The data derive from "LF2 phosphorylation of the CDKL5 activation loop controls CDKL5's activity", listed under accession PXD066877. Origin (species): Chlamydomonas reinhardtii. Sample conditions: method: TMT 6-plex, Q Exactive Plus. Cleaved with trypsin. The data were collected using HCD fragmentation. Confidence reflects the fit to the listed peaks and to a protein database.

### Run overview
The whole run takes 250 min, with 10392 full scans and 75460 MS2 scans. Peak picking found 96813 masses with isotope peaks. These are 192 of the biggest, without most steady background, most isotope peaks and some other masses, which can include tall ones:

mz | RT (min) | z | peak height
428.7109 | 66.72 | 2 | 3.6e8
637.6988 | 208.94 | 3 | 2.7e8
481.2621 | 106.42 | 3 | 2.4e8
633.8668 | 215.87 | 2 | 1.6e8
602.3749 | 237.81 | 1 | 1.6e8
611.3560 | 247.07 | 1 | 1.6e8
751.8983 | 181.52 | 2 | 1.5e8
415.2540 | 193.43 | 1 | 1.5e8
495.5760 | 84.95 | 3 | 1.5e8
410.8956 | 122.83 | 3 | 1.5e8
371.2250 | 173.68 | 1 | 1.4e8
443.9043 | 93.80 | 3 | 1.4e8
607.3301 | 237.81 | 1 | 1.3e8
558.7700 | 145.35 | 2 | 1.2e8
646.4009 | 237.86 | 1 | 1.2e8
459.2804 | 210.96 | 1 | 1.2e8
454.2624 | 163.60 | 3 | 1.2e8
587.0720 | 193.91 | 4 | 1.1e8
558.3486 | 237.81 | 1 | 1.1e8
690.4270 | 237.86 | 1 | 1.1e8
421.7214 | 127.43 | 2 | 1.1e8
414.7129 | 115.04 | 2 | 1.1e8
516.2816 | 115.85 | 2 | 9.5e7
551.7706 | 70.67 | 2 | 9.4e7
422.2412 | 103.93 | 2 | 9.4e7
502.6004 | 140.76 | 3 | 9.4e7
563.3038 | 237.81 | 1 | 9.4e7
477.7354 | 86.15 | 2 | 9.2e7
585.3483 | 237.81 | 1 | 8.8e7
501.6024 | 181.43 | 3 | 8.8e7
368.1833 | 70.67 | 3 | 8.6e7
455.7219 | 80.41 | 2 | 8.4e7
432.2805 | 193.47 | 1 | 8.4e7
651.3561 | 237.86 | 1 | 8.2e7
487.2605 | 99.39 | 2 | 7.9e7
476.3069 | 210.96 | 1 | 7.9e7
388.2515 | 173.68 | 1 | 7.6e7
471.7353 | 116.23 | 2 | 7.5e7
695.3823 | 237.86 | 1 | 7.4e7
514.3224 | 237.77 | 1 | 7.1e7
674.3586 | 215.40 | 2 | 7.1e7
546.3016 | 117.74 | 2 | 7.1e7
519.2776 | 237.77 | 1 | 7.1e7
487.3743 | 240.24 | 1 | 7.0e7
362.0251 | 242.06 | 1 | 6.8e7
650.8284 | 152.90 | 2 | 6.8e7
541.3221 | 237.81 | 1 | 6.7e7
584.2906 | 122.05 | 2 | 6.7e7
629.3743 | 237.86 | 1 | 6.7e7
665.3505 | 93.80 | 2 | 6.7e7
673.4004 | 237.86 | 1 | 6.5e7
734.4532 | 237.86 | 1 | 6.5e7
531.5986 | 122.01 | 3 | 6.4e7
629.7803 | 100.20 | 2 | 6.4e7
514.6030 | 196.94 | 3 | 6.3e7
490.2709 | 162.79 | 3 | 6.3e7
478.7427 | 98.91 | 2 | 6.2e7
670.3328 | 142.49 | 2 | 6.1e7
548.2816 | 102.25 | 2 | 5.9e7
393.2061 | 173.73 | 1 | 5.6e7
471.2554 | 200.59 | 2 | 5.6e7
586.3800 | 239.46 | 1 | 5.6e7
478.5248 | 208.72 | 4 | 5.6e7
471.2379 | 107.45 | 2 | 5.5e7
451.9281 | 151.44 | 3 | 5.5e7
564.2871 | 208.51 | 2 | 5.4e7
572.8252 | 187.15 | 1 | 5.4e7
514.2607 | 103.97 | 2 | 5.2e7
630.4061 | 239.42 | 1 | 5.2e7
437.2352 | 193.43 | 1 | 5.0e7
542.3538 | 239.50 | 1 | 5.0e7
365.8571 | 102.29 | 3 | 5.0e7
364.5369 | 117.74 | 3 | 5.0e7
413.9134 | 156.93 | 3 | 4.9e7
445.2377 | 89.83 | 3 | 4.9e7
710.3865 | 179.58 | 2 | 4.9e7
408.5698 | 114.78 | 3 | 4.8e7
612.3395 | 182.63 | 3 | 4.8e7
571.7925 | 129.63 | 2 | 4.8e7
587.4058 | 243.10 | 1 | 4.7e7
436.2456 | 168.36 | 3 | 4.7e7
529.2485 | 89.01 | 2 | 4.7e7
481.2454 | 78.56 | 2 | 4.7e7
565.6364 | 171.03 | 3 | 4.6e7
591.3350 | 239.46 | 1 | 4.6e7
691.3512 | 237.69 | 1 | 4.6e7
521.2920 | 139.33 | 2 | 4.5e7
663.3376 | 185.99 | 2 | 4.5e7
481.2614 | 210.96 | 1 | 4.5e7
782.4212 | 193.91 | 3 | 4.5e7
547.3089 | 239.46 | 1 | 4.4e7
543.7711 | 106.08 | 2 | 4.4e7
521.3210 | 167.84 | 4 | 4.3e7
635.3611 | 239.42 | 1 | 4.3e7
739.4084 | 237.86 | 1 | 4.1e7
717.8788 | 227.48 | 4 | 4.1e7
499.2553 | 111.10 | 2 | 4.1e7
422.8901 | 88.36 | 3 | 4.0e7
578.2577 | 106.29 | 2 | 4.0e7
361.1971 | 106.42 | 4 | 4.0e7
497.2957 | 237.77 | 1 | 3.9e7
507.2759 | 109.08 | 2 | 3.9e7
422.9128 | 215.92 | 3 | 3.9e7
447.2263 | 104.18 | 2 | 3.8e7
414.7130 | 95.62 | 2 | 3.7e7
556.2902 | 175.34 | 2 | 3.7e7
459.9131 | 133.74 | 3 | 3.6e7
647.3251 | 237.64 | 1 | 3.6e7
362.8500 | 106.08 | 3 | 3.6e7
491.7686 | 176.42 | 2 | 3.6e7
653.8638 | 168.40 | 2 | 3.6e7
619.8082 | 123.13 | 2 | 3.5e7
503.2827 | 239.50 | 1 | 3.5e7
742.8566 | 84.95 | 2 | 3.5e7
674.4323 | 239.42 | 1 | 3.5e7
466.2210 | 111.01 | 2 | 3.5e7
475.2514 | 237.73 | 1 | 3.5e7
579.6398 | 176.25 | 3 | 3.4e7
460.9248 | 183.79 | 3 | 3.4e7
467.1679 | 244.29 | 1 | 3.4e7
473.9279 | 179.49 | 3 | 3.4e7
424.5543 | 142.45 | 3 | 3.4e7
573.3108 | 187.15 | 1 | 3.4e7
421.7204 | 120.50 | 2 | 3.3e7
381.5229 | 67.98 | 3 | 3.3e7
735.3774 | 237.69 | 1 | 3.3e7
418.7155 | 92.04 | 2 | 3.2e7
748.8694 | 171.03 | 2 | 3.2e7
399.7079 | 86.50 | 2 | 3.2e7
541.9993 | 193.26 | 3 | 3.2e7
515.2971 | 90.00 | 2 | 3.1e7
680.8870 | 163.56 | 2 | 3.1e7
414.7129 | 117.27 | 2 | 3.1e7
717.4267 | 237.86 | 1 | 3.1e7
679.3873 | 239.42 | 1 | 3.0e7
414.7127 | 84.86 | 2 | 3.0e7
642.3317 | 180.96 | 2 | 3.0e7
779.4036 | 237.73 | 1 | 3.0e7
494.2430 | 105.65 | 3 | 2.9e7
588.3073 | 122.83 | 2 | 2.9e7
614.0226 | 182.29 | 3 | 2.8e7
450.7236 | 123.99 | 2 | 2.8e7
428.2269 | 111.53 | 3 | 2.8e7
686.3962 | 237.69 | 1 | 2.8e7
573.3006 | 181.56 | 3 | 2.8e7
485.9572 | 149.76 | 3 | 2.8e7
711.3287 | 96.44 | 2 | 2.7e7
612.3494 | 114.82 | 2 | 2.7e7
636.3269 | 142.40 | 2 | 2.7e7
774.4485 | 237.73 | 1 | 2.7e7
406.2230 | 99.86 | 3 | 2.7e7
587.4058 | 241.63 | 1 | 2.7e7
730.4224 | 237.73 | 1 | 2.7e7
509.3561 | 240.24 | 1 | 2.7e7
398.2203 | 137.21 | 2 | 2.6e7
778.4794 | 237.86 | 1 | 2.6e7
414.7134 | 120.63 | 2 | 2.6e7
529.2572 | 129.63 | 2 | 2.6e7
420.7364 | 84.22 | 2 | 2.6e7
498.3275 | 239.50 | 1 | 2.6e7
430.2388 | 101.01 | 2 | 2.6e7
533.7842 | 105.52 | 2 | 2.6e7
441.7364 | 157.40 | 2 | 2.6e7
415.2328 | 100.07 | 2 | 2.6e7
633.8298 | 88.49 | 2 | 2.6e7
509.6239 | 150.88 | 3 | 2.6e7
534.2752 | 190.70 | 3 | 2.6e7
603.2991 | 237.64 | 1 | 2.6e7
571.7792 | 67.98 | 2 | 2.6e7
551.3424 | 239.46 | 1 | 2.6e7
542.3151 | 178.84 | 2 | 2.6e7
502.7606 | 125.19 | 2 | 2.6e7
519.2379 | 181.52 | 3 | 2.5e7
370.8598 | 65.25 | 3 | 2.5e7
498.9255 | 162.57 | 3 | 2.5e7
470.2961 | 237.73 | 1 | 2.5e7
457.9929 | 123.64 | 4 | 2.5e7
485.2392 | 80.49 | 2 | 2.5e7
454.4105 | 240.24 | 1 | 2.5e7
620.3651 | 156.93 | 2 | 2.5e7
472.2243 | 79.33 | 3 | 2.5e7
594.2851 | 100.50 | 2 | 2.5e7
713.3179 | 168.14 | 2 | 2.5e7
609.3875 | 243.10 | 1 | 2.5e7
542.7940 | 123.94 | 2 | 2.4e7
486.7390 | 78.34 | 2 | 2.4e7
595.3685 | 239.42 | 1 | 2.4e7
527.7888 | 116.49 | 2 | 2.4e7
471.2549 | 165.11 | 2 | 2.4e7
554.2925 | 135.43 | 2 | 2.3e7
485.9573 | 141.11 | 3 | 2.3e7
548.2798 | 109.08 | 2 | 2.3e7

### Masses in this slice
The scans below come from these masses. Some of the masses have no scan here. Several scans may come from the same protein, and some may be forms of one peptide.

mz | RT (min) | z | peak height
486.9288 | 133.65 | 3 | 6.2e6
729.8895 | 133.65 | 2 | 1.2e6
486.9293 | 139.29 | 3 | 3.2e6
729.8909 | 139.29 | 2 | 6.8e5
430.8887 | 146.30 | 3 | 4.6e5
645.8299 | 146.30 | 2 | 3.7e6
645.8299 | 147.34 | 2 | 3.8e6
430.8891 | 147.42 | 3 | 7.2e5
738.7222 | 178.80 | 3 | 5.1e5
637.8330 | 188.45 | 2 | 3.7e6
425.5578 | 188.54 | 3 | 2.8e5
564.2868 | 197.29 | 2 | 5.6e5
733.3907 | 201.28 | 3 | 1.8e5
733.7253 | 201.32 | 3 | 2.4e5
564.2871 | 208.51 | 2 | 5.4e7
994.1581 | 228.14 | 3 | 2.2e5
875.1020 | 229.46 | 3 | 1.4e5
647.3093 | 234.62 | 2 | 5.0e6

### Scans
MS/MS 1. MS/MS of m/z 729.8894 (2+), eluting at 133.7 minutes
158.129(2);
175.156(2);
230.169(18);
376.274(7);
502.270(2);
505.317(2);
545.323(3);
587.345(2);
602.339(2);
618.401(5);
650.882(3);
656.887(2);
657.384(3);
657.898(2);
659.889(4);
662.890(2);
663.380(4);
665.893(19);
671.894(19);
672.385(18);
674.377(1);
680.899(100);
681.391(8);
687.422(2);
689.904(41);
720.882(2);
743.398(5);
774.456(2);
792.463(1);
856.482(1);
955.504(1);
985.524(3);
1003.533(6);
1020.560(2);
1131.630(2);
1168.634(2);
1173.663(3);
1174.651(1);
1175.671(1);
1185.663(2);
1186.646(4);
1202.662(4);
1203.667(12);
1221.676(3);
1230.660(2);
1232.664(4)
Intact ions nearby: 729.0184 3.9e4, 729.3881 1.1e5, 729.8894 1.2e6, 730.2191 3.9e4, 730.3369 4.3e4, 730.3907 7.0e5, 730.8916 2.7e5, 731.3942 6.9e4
Match: [TMT6plex]-SNRSS[Phospho]LEK[TMT6plex]
Confidence in the match: 0.95
Interpreted peaks:
  376.274 y1
  505.317 y2
  618.401 y3
  587.345 b3
  674.377 b4
  687.422 y4-H3PO4
  774.456 y5-H3PO4
  743.398 b5-H3PO4
  856.482 b6-H3PO4
  985.524 b7-H3PO4
  680.899 parent-H3PO4 2+
  720.882 parent-H2O 2+
  230.169 tag ion

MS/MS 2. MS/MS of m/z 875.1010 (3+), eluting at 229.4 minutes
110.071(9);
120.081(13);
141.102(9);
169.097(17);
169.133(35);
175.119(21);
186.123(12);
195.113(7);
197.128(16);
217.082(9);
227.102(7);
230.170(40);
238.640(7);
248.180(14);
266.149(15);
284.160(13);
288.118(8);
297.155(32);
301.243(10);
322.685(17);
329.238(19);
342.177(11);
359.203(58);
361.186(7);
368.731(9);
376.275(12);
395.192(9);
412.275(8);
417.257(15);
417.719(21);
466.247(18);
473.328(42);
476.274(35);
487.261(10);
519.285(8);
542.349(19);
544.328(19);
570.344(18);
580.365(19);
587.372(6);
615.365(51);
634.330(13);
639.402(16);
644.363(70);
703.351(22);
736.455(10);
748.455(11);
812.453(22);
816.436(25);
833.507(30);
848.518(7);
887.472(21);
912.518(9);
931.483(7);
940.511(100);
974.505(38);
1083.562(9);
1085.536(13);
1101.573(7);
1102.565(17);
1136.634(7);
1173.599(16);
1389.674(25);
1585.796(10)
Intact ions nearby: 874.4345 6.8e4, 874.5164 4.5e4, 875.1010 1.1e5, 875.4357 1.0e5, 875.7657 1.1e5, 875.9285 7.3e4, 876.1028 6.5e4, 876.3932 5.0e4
Match: [TMT6plex]-VM[Oxidation]PAPAQPVSEAQSAIS[Phospho]FQPSR
Confidence in the match: 0.99
Interpreted peaks:
  175.119 y1
  359.203 y3
  487.261 y4
  634.330 y5
  329.238 b1
  476.274 b2
  644.363 b4
  812.453 b6
  940.511 b7
  1136.634 b9
  342.177 y3-NH3
  703.351 y6-H3PO4
  816.436 y7-H3PO4
  887.472 y8-H3PO4
  974.505 y9-H3PO4
  1102.565 y10-H3PO4
  1173.599 y11-H3PO4
  1389.674 y13-H3PO4
  1585.796 y15-H3PO4
  412.275 b2-CH4SO
  580.365 b4-CH4SO
  748.455 b6-CH4SO
  301.243 a1
  912.518 a7
  141.102 internal PA-CO
  169.097 internal PA
  169.133 internal PV-CO
  197.128 internal PV
  217.082 internal SE
  266.149 internal PAP
  284.160 internal PVS
  288.118 internal SEA
  297.155 internal PAQ
  120.081 immonium F
  230.170 tag ion

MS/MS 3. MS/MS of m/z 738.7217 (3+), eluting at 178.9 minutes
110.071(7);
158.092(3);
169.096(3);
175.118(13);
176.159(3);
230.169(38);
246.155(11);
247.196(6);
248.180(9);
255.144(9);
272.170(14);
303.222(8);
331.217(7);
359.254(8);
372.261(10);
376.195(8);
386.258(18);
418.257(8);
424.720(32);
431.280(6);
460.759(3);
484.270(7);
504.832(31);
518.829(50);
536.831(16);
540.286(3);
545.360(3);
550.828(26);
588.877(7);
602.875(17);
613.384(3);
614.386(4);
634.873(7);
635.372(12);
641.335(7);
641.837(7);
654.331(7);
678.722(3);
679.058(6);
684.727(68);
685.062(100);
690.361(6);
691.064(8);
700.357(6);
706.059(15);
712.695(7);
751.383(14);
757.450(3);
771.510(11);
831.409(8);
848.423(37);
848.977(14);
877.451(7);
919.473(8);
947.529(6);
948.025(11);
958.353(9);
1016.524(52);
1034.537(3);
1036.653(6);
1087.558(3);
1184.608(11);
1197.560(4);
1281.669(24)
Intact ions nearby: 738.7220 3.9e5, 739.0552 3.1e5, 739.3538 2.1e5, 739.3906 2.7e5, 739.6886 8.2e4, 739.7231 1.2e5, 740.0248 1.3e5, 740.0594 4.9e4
Match: [TMT6plex]-TM[Oxidation]K[TMT6plex]PPAPAPPNAS[Phospho]QPR
Confidence in the match: 0.99
Interpreted peaks:
  175.118 y1
  272.170 y2
  331.217 b1
  418.257 b3 2+
  550.828 b6 2+
  634.873 b8 2+
  158.092 y1-NH3
  255.144 y2-NH3
  540.286 y5-H3PO4
  654.331 y6-H3PO4
  751.383 y7-H3PO4
  376.195 y7-H3PO4 2+
  424.720 y8-H3PO4 2+
  919.473 y9-H3PO4
  1016.524 y10-H3PO4
  1087.558 y11-H3PO4
  1184.608 y12-H3PO4
  1281.669 y13-H3PO4
  641.335 y13-H3PO4 2+
  771.510 b3-CH4SO
  1036.653 b6-CH4SO
  303.222 a1
  706.059 parent-H3PO4 3+
  230.169 tag ion
  641.837 y13-H3PO4 2+ 13C

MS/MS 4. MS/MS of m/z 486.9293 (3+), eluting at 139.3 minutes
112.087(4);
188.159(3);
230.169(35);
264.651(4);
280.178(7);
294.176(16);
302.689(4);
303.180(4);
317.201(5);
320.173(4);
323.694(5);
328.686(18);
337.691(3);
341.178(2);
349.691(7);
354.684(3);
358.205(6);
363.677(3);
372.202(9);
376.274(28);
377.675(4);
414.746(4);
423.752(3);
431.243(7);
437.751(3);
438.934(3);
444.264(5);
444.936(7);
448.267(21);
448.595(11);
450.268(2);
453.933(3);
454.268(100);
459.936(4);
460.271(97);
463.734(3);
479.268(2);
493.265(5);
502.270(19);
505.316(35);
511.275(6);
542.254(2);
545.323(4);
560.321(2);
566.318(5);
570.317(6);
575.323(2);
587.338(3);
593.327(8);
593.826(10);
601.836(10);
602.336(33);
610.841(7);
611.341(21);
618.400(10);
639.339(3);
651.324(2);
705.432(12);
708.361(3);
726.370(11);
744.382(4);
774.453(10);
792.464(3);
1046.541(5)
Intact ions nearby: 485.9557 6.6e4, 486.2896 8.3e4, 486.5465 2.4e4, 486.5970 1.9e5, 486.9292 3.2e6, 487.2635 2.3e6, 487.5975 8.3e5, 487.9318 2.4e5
Same neutral mass as scan 1, at another charge, but 6 min later. A modification may sit on another residue here, which would move the fragments between the two sites. Recurring here: that scan's b3, y1, y2 and y3.
Match: [TMT6plex]-SNRS[Phospho]SLEK[TMT6plex]
Confidence in the match: 0.98
Interpreted peaks:
  376.274 y1
  505.316 y2
  618.400 y3
  705.432 y4
  317.201 b1
  431.243 b2
  587.338 b3
  294.176 b3 2+
  377.675 b4 2+
  542.254 b7 2+
  774.453 y5-H3PO4
  570.317 b3-NH3
  328.686 b4-H3PO4 2+
  372.202 b5-H3PO4 2+
  493.265 b7-H3PO4 2+
  454.268 parent-H3PO4 3+
  112.087 immonium R-NH3
  230.169 tag ion

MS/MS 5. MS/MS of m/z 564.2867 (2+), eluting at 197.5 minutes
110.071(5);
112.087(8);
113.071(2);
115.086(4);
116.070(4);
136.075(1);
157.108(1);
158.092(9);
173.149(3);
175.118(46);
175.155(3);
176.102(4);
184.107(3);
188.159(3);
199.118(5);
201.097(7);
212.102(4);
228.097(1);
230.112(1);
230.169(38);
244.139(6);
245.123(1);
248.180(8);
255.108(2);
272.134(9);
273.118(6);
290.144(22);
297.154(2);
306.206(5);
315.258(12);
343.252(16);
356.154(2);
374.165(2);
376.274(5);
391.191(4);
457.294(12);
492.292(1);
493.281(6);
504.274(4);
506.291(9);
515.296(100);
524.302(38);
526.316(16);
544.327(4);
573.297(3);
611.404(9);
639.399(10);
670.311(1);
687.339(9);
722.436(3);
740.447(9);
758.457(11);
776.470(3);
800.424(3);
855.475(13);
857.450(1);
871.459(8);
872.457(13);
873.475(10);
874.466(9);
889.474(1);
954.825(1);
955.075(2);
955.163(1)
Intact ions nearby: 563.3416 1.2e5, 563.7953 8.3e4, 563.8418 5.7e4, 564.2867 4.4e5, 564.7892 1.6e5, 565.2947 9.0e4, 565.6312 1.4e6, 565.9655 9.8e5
Match: [TMT6plex]-INS[Phospho]LTDR
Confidence in the match: 0.65
Interpreted peaks:
  175.118 y1
  290.144 y2
  391.191 y3
  504.274 y4
  343.252 b1
  457.294 b2
  157.108 y1-H2O
  158.092 y1-NH3
  272.134 y2-H2O
  273.118 y2-NH3
  374.165 y3-NH3
  573.297 y5-H3PO4
  687.339 y6-H3PO4
  526.316 b3-H3PO4
  639.399 b4-H3PO4
  740.447 b5-H3PO4
  855.475 b6-H3PO4
  315.258 a1
  515.296 parent-H3PO4 2+
  112.087 immonium R-NH3
  230.169 tag ion

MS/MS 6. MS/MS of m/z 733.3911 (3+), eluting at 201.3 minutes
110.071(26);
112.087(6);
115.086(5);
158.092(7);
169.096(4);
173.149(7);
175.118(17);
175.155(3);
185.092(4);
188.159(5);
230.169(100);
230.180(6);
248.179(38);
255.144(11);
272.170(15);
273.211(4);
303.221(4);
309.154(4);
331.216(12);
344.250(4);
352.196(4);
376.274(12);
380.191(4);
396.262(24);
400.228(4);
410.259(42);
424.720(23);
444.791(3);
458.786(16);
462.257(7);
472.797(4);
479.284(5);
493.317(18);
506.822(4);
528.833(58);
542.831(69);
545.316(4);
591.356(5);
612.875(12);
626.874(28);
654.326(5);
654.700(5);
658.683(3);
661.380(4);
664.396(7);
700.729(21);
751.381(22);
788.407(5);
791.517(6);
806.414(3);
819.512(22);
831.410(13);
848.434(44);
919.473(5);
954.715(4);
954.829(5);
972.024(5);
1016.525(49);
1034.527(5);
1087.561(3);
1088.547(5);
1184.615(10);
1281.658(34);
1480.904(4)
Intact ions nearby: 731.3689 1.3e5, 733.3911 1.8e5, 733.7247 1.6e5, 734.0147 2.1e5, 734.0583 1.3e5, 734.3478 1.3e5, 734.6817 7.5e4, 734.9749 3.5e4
Against scan 3, the neutral mass is about 15.99 Da lighter. Shared peaks include scan 3's b1, y1 and y2. Shifted by that mass, divided by the ion's charge: that scan's b3 2+ to 410.259, b6 2+ to 542.831, b8 2+ to 626.874.
Match: [TMT6plex]-TMK[TMT6plex]PPAPAPPNAS[Phospho]QPR
Confidence in the match: 0.99
Interpreted peaks:
  175.118 y1
  272.170 y2
  400.228 y3
  331.216 b1
  462.257 b2
  819.512 b3
  410.259 b3 2+
  458.786 b4 2+
  542.831 b6 2+
  591.356 b7 2+
  626.874 b8 2+
  158.092 y1-NH3
  255.144 y2-NH3
  654.326 y6-H3PO4
  751.381 y7-H3PO4
  848.434 y8-H3PO4
  424.720 y8-H3PO4 2+
  919.473 y9-H3PO4
  1016.525 y10-H3PO4
  1087.561 y11-H3PO4
  1184.615 y12-H3PO4
  1281.658 y13-H3PO4
  303.221 a1
  791.517 a3
  700.729 parent-H3PO4 3+
  169.096 internal PA
  309.154 internal PPN
  380.191 internal APPN
  112.087 immonium R-NH3
  230.169 tag ion

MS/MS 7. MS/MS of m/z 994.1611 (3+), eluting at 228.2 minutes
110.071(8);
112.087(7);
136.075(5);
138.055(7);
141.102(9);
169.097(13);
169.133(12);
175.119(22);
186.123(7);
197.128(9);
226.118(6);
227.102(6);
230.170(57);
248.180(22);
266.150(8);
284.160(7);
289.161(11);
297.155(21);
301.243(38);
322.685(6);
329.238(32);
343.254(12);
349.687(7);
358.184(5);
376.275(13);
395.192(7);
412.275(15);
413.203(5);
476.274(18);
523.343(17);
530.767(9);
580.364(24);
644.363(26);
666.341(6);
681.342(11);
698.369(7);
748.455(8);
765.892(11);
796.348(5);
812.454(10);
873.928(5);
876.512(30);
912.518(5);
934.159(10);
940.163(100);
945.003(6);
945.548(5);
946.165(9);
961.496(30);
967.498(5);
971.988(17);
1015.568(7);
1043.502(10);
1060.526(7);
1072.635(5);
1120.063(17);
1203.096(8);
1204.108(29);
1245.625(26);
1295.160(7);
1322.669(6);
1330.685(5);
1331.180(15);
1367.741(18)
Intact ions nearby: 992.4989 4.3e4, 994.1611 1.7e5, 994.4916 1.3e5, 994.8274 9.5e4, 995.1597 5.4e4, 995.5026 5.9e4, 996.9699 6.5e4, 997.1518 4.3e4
Relative to scan 2, this peptide measures about 357.18 Da heavier. The peaks in common include scan 2's b1, b2, b4, b6 and y1.
Match: [TMT6plex]-VM[Oxidation]PAPAQPVSEAQSAISFQPSRS[Phospho]NR
Confidence in the match: 0.85
Runners-up: [TMT6plex]-VM[Oxidation]PAPAQPVSEAQSAISFQPS[Phospho]RSNR [0.15]
Interpreted peaks for the first candidate:
  175.119 y1
  289.161 y2
  796.348 y6
  329.238 b1
  476.274 b2
  644.363 b4
  812.454 b6
  358.184 y3-H3PO4
  698.369 y6-H3PO4
  349.687 y6-H3PO4 2+
  1060.526 y9-H3PO4
  530.767 y9-H3PO4 2+
  666.341 y12-H3PO4 2+
  765.892 y14-H3PO4 2+
  873.928 y16-H3PO4 2+
  971.988 y18-H3PO4 2+
  1120.063 y21-H3PO4 2+
  1204.108 y23-H3PO4 2+
  412.275 b2-CH4SO
  580.364 b4-CH4SO
  748.455 b6-CH4SO
  876.512 b7-CH4SO
  1072.635 b9-CH4SO
  301.243 a1
  961.496 parent-H3PO4 3+
  266.150 internal PAP
  284.160 internal PVS
  297.155 internal PAQ
  413.203 internal PVSE
  112.087 immonium R-NH3
  230.170 tag ion

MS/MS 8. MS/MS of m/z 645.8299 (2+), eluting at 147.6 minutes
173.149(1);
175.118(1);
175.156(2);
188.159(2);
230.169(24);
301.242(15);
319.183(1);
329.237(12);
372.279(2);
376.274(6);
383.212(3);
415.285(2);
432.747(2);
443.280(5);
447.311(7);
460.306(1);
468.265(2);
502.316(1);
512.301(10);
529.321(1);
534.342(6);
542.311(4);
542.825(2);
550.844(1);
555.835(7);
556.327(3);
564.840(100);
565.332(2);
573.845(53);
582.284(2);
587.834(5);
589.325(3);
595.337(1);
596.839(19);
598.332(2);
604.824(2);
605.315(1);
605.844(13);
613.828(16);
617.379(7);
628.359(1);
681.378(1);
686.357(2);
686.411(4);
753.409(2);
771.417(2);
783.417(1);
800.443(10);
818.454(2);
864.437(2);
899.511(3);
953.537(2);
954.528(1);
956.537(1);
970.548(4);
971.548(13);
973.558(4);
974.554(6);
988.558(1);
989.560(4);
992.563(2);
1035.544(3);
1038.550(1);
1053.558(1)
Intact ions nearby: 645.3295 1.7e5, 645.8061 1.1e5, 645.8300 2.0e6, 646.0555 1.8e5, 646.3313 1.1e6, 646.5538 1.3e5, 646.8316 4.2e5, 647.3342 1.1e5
Match: [TMT6plex]-VNS[Phospho]M[Oxidation]SAK[TMT6plex]
Confidence in the match: 0.90
Interpreted peaks:
  376.274 y1
  447.311 y2
  534.342 y3
  681.378 y4
  329.237 b1
  443.280 b2
  617.379 y4-CH4SO
  864.437 y6-H3PO4
  512.301 b3-H3PO4
  301.242 a1
  415.285 a2
  582.284 a3
  596.839 parent-H3PO4 2+
  613.828 parent-CH4SO 2+
  230.169 tag ion

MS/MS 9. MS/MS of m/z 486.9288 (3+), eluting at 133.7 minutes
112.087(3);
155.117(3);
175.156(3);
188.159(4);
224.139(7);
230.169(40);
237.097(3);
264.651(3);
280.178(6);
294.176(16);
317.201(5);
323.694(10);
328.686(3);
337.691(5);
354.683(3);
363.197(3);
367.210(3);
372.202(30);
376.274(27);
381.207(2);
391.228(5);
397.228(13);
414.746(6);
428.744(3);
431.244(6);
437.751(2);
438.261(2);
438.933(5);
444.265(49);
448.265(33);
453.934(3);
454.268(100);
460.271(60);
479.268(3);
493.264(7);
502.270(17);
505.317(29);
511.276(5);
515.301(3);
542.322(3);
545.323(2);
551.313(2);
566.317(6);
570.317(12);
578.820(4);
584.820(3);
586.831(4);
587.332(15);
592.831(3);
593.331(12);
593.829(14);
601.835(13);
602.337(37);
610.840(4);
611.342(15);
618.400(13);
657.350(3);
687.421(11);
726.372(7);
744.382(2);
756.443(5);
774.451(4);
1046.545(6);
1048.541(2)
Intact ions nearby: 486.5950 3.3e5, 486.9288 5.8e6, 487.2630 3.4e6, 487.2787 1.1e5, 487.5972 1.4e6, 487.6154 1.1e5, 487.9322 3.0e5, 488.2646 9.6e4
The same neutral mass as scan 1, at another charge and at about the same time. Shared peaks include scan 1's y1, y2 and y3.
Match: [TMT6plex]-SNRSS[Phospho]LEK[TMT6plex]
Confidence in the match: 0.95
Runners-up: [TMT6plex]-SNRS[Phospho]SLEK[TMT6plex] [0.05]
Interpreted peaks for the first candidate:
  376.274 y1
  505.317 y2
  618.400 y3
  317.201 b1
  431.244 b2
  294.176 b3 2+
  337.691 b4 2+
  687.421 y4-H3PO4
  774.451 y5-H3PO4
  570.317 b3-NH3
  657.350 b4-NH3
  328.686 b4-H2O 2+
  372.202 b5-H3PO4 2+
  428.744 b6-H3PO4 2+
  493.264 b7-H3PO4 2+
  454.268 parent-H3PO4 3+
  112.087 immonium R-NH3
  230.169 tag ion

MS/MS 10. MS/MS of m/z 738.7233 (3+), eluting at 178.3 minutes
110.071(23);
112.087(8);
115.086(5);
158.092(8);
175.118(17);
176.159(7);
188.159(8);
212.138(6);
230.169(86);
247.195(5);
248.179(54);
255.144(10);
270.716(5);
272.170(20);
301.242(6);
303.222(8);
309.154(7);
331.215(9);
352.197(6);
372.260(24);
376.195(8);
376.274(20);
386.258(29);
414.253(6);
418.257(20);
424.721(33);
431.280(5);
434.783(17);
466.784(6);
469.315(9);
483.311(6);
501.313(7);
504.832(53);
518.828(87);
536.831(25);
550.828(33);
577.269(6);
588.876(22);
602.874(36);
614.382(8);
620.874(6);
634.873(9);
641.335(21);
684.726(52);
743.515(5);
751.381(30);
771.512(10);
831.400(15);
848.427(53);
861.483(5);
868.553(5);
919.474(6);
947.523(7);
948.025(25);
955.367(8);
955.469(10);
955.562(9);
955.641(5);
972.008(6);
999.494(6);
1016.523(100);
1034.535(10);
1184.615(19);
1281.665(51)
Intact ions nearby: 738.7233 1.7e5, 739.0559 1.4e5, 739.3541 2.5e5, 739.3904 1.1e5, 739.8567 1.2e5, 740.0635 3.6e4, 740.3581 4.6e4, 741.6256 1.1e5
The same precursor as scan 3. Recurring here: that scan's b1, b3 2+, b6 2+, b8 2+, y1 and y2.
Match: [TMT6plex]-TM[Oxidation]K[TMT6plex]PPAPAPPNAS[Phospho]QPR
Confidence in the match: 0.99
Interpreted peaks:
  175.118 y1
  272.170 y2
  331.215 b1
  418.257 b3 2+
  466.784 b4 2+
  550.828 b6 2+
  634.873 b8 2+
  158.092 y1-NH3
  255.144 y2-NH3
  751.381 y7-H3PO4
  376.195 y7-H3PO4 2+
  848.427 y8-H3PO4
  424.721 y8-H3PO4 2+
  919.474 y9-H3PO4
  1016.523 y10-H3PO4
  1184.615 y12-H3PO4
  1281.665 y13-H3PO4
  641.335 y13-H3PO4 2+
  414.253 b2-CH4SO
  771.512 b3-CH4SO
  303.222 a1
  309.154 internal PPN
  112.087 immonium R-NH3
  230.169 tag ion

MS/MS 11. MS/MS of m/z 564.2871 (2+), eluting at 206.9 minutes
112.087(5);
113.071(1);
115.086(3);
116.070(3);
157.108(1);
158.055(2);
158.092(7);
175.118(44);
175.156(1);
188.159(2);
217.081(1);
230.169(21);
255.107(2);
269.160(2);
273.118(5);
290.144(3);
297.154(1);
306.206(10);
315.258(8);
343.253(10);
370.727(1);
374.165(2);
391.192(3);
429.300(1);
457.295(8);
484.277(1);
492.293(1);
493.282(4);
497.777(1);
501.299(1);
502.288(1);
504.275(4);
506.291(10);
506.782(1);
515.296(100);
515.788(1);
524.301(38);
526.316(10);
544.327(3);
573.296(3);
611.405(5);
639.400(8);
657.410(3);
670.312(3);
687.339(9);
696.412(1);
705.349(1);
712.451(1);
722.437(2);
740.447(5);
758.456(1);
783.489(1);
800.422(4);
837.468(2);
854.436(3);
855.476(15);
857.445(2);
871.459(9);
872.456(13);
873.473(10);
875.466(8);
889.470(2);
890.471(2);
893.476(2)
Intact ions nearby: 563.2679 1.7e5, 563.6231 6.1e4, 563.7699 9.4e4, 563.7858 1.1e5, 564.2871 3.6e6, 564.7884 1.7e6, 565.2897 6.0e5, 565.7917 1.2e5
Match: [TMT6plex]-INS[Phospho]LTDR
Confidence in the match: 0.90
Interpreted peaks:
  175.118 y1
  290.144 y2
  391.192 y3
  504.275 y4
  343.253 b1
  457.295 b2
  157.108 y1-H2O
  158.092 y1-NH3
  273.118 y2-NH3
  374.165 y3-NH3
  573.296 y5-H3PO4
  687.339 y6-H3PO4
  526.316 b3-H3PO4
  639.400 b4-H3PO4
  740.447 b5-H3PO4
  855.476 b6-H3PO4
  315.258 a1
  429.300 a2
  515.296 parent-H3PO4 2+
  217.081 internal TD
  112.087 immonium R-NH3
  230.169 tag ion

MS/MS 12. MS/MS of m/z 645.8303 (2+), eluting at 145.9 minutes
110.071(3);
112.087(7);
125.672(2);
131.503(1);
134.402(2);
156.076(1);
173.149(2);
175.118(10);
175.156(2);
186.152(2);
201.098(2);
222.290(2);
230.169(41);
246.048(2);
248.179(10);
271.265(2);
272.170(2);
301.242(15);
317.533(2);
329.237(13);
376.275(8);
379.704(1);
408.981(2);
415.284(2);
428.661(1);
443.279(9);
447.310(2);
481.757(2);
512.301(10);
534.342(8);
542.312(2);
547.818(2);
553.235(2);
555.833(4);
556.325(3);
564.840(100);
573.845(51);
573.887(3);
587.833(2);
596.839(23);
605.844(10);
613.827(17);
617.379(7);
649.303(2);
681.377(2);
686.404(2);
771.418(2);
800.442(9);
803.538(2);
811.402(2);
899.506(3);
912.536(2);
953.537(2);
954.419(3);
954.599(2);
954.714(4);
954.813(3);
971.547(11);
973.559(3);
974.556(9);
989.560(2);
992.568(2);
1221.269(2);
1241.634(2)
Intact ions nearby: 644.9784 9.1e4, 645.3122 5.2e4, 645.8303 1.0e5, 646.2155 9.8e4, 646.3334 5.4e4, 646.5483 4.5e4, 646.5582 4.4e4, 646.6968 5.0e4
Same precursor as scan 8, but 2 min earlier. Shared peaks include that scan's b1, b2, y1, y2, y3 and y4.
Match: [TMT6plex]-VNS[Phospho]M[Oxidation]SAK[TMT6plex]
Confidence in the match: 0.90
Interpreted peaks:
  376.275 y1
  447.310 y2
  534.342 y3
  681.377 y4
  329.237 b1
  443.279 b2
  617.379 y4-CH4SO
  512.301 b3-H3PO4
  301.242 a1
  415.284 a2
  596.839 parent-H3PO4 2+
  613.827 parent-CH4SO 2+
  230.169 tag ion

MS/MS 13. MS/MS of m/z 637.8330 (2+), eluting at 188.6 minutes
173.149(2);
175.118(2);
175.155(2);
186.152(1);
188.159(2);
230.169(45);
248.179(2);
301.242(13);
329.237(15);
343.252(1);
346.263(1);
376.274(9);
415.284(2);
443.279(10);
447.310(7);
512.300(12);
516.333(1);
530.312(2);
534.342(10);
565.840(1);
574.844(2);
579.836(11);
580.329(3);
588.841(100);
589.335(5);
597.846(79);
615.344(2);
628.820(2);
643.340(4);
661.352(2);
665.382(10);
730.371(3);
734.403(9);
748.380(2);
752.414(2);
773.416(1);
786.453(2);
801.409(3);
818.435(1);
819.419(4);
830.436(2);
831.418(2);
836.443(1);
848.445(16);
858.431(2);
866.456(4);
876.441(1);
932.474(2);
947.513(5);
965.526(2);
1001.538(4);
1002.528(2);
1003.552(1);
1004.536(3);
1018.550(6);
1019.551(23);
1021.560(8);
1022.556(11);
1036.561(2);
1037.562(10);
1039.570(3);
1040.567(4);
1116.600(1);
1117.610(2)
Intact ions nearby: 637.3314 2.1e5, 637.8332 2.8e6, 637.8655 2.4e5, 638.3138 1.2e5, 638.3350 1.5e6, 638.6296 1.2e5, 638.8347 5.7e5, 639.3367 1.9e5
Compared with scan 8, this peptide measures about 15.99 Da lighter. Recurring here: that scan's b1, b2, y1, y2 and y3. Shifted by that mass: that scan's y4 to 665.382.
Match: [TMT6plex]-VNS[Phospho]MSAK[TMT6plex]
Confidence in the match: 0.95
Interpreted peaks:
  376.274 y1
  447.310 y2
  534.342 y3
  665.382 y4
  329.237 b1
  443.279 b2
  516.333 y3-H2O
  734.403 y5-H3PO4
  848.445 y6-H3PO4
  512.300 b3-H3PO4
  643.340 b4-H3PO4
  730.371 b5-H3PO4
  801.409 b6-H3PO4
  301.242 a1
  415.284 a2
  588.841 parent-H3PO4 2+
  628.820 parent-H2O 2+
  230.169 tag ion

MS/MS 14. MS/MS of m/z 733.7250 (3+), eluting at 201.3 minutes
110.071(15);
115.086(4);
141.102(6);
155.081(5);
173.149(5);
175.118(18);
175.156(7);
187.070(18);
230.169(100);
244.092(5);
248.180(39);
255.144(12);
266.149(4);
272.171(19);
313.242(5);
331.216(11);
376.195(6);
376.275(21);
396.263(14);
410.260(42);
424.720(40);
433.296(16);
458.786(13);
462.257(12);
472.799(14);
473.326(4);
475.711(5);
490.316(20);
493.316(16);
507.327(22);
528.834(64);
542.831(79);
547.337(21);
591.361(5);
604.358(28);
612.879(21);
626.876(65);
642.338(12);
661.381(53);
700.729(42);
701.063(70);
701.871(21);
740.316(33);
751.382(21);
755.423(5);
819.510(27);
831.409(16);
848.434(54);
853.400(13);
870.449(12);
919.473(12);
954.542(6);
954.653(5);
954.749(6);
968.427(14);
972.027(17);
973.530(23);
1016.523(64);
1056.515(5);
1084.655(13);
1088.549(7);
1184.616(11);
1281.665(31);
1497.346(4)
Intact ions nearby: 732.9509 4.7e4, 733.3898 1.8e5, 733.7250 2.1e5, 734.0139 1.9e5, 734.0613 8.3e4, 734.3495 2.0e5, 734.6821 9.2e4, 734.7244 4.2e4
Match: [TMT6plex]-TMK[TMT6plex]PPAPAPPNAS[Phospho]QPR with an M+1 precursor
Confidence in the match: 0.99
Interpreted peaks:
  175.118 y1
  272.171 y2
  331.216 b1
  462.257 b2
  819.510 b3
  410.260 b3 2+
  458.786 b4 2+
  1084.655 b6
  542.831 b6 2+
  591.361 b7 2+
  626.876 b8 2+
  255.144 y2-NH3
  751.382 y7-H3PO4
  376.195 y7-H3PO4 2+
  848.434 y8-H3PO4
  424.720 y8-H3PO4 2+
  919.473 y9-H3PO4
  1016.523 y10-H3PO4
  1184.616 y12-H3PO4
  1281.665 y13-H3PO4
  700.729 parent-H3PO4 3+
  266.149 internal PPA
  230.169 tag ion
  701.063 parent-H3PO4 3+ 13C

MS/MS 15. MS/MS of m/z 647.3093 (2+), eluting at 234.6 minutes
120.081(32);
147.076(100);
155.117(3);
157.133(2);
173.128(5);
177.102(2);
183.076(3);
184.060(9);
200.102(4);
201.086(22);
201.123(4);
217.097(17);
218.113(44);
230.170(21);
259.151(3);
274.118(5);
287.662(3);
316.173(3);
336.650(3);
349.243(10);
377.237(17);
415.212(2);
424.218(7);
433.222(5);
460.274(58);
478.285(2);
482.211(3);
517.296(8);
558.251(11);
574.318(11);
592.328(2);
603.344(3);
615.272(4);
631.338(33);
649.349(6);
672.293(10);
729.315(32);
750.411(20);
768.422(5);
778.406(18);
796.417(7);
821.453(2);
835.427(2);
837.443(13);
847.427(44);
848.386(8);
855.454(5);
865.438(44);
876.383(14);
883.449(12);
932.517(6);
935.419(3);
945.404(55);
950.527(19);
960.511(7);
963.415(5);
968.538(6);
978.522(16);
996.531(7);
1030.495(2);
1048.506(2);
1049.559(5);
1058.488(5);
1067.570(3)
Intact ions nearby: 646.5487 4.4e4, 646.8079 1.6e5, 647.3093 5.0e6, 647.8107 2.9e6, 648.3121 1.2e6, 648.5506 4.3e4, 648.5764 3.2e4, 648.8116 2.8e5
Match: [TMT6plex]-FT[Phospho]GGGFSLAQ
Confidence in the match: 0.99
Interpreted peaks:
  147.076 y1
  218.113 y2
  377.237 b1
  558.251 b2
  615.272 b3
  672.293 b4
  729.315 b5
  876.383 b6
  963.415 b7
  200.102 y2-H2O
  201.086 y2-NH3
  460.274 b2-H3PO4
  517.296 b3-H3PO4
  574.318 b4-H3PO4
  631.338 b5-H3PO4
  778.406 b6-H3PO4
  865.438 b7-H3PO4
  945.404 b7-H2O
  978.522 b8-H3PO4
  1058.488 b8-H2O
  1049.559 b9-H3PO4
  349.243 a1
  848.386 a6
  935.419 a7
  173.128 internal SL-CO
  201.123 internal SL
  120.081 immonium F
  230.170 tag ion

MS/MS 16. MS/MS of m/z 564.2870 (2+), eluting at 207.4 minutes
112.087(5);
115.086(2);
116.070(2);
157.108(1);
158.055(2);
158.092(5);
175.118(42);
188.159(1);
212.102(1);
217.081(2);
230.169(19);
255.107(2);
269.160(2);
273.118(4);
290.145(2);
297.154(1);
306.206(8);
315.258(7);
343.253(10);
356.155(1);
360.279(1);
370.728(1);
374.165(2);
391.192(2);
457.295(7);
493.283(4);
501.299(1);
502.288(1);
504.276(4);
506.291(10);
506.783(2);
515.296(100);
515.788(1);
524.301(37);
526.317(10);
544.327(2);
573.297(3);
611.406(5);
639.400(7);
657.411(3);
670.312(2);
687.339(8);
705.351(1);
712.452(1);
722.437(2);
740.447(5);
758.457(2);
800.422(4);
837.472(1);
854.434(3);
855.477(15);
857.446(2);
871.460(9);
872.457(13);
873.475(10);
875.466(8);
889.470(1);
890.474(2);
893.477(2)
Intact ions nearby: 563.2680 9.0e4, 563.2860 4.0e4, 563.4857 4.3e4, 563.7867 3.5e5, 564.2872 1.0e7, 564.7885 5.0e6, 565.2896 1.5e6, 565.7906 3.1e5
Same precursor as scan 11. Shared peaks include that scan's b1, b2, y1, y2, y3 and y4.
Match: [TMT6plex]-INS[Phospho]LTDR
Confidence in the match: 0.90
Interpreted peaks:
  175.118 y1
  290.145 y2
  391.192 y3
  504.276 y4
  343.253 b1
  457.295 b2
  157.108 y1-H2O
  158.092 y1-NH3
  273.118 y2-NH3
  374.165 y3-NH3
  573.297 y5-H3PO4
  687.339 y6-H3PO4
  526.317 b3-H3PO4
  639.400 b4-H3PO4
  740.447 b5-H3PO4
  855.477 b6-H3PO4
  315.258 a1
  515.296 parent-H3PO4 2+
  217.081 internal TD
  112.087 immonium R-NH3
  230.169 tag ion

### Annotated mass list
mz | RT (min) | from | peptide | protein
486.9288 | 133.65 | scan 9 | [TMT6plex]-SNRSS[Phospho]LEK[TMT6plex] (site uncertain) | Cah6
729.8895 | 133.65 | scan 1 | [TMT6plex]-SNRSS[Phospho]LEK[TMT6plex] | Cah6
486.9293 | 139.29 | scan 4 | [TMT6plex]-SNRS[Phospho]SLEK[TMT6plex] | Cah6
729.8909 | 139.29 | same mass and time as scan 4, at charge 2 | [TMT6plex]-SNRS[Phospho]SLEK[TMT6plex] | Cah6
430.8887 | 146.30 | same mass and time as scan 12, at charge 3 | [TMT6plex]-VNS[Phospho]M[Oxidation]SAK[TMT6plex] | Cah6
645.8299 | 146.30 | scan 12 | [TMT6plex]-VNS[Phospho]M[Oxidation]SAK[TMT6plex] | Cah6
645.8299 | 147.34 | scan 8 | [TMT6plex]-VNS[Phospho]M[Oxidation]SAK[TMT6plex] | Cah6
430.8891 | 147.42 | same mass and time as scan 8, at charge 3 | [TMT6plex]-VNS[Phospho]M[Oxidation]SAK[TMT6plex] | Cah6
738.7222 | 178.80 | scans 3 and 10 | [TMT6plex]-TM[Oxidation]K[TMT6plex]PPAPAPPNAS[Phospho]QPR | Cilia- and flagella-associated protein 58 central coiled coil domain-containing protein (A8HUA7)
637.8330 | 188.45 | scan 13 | [TMT6plex]-VNS[Phospho]MSAK[TMT6plex] | Cah6
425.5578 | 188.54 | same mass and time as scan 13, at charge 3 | [TMT6plex]-VNS[Phospho]MSAK[TMT6plex] | Cah6
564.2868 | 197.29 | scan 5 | [TMT6plex]-INS[Phospho]LTDR (uncertain) | Cah6, if the peptide is right
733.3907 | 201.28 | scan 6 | [TMT6plex]-TMK[TMT6plex]PPAPAPPNAS[Phospho]QPR | Cilia- and flagella-associated protein 58 central coiled coil domain-containing protein (A8HUA7)
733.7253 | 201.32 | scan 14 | [TMT6plex]-TMK[TMT6plex]PPAPAPPNAS[Phospho]QPR with an M+1 precursor | Cilia- and flagella-associated protein 58 central coiled coil domain-containing protein (A8HUA7)
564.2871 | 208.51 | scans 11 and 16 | [TMT6plex]-INS[Phospho]LTDR | Cah6
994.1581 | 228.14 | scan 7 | [TMT6plex]-VM[Oxidation]PAPAQPVSEAQSAISFQPSRS[Phospho]NR (site uncertain) | Cah6
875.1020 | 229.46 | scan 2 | [TMT6plex]-VM[Oxidation]PAPAQPVSEAQSAIS[Phospho]FQPSR | Cah6
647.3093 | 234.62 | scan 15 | [TMT6plex]-FT[Phospho]GGGFSLAQ | Cilia- and flagella-associated protein 58 central coiled coil domain-containing protein (A8HUA7)

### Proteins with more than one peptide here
- Scans 1, 2, 4, 7, 8, 9, 11, 12, 13 and 16: 5 peptides of Carbonic anhydrase (Cah6, Q6S7R9). These scans cover residues 19-55 and 189-195 of its 264 residues. Scan 5 may belong here too.
- Scans 3, 6, 10, 14 and 15: 2 peptides of Cilia- and flagella-associated protein 58 central coiled coil domain-containing protein (CHLRE_13g584400v5, A8HUA7). These scans cover residues 843-868 of its 868 residues.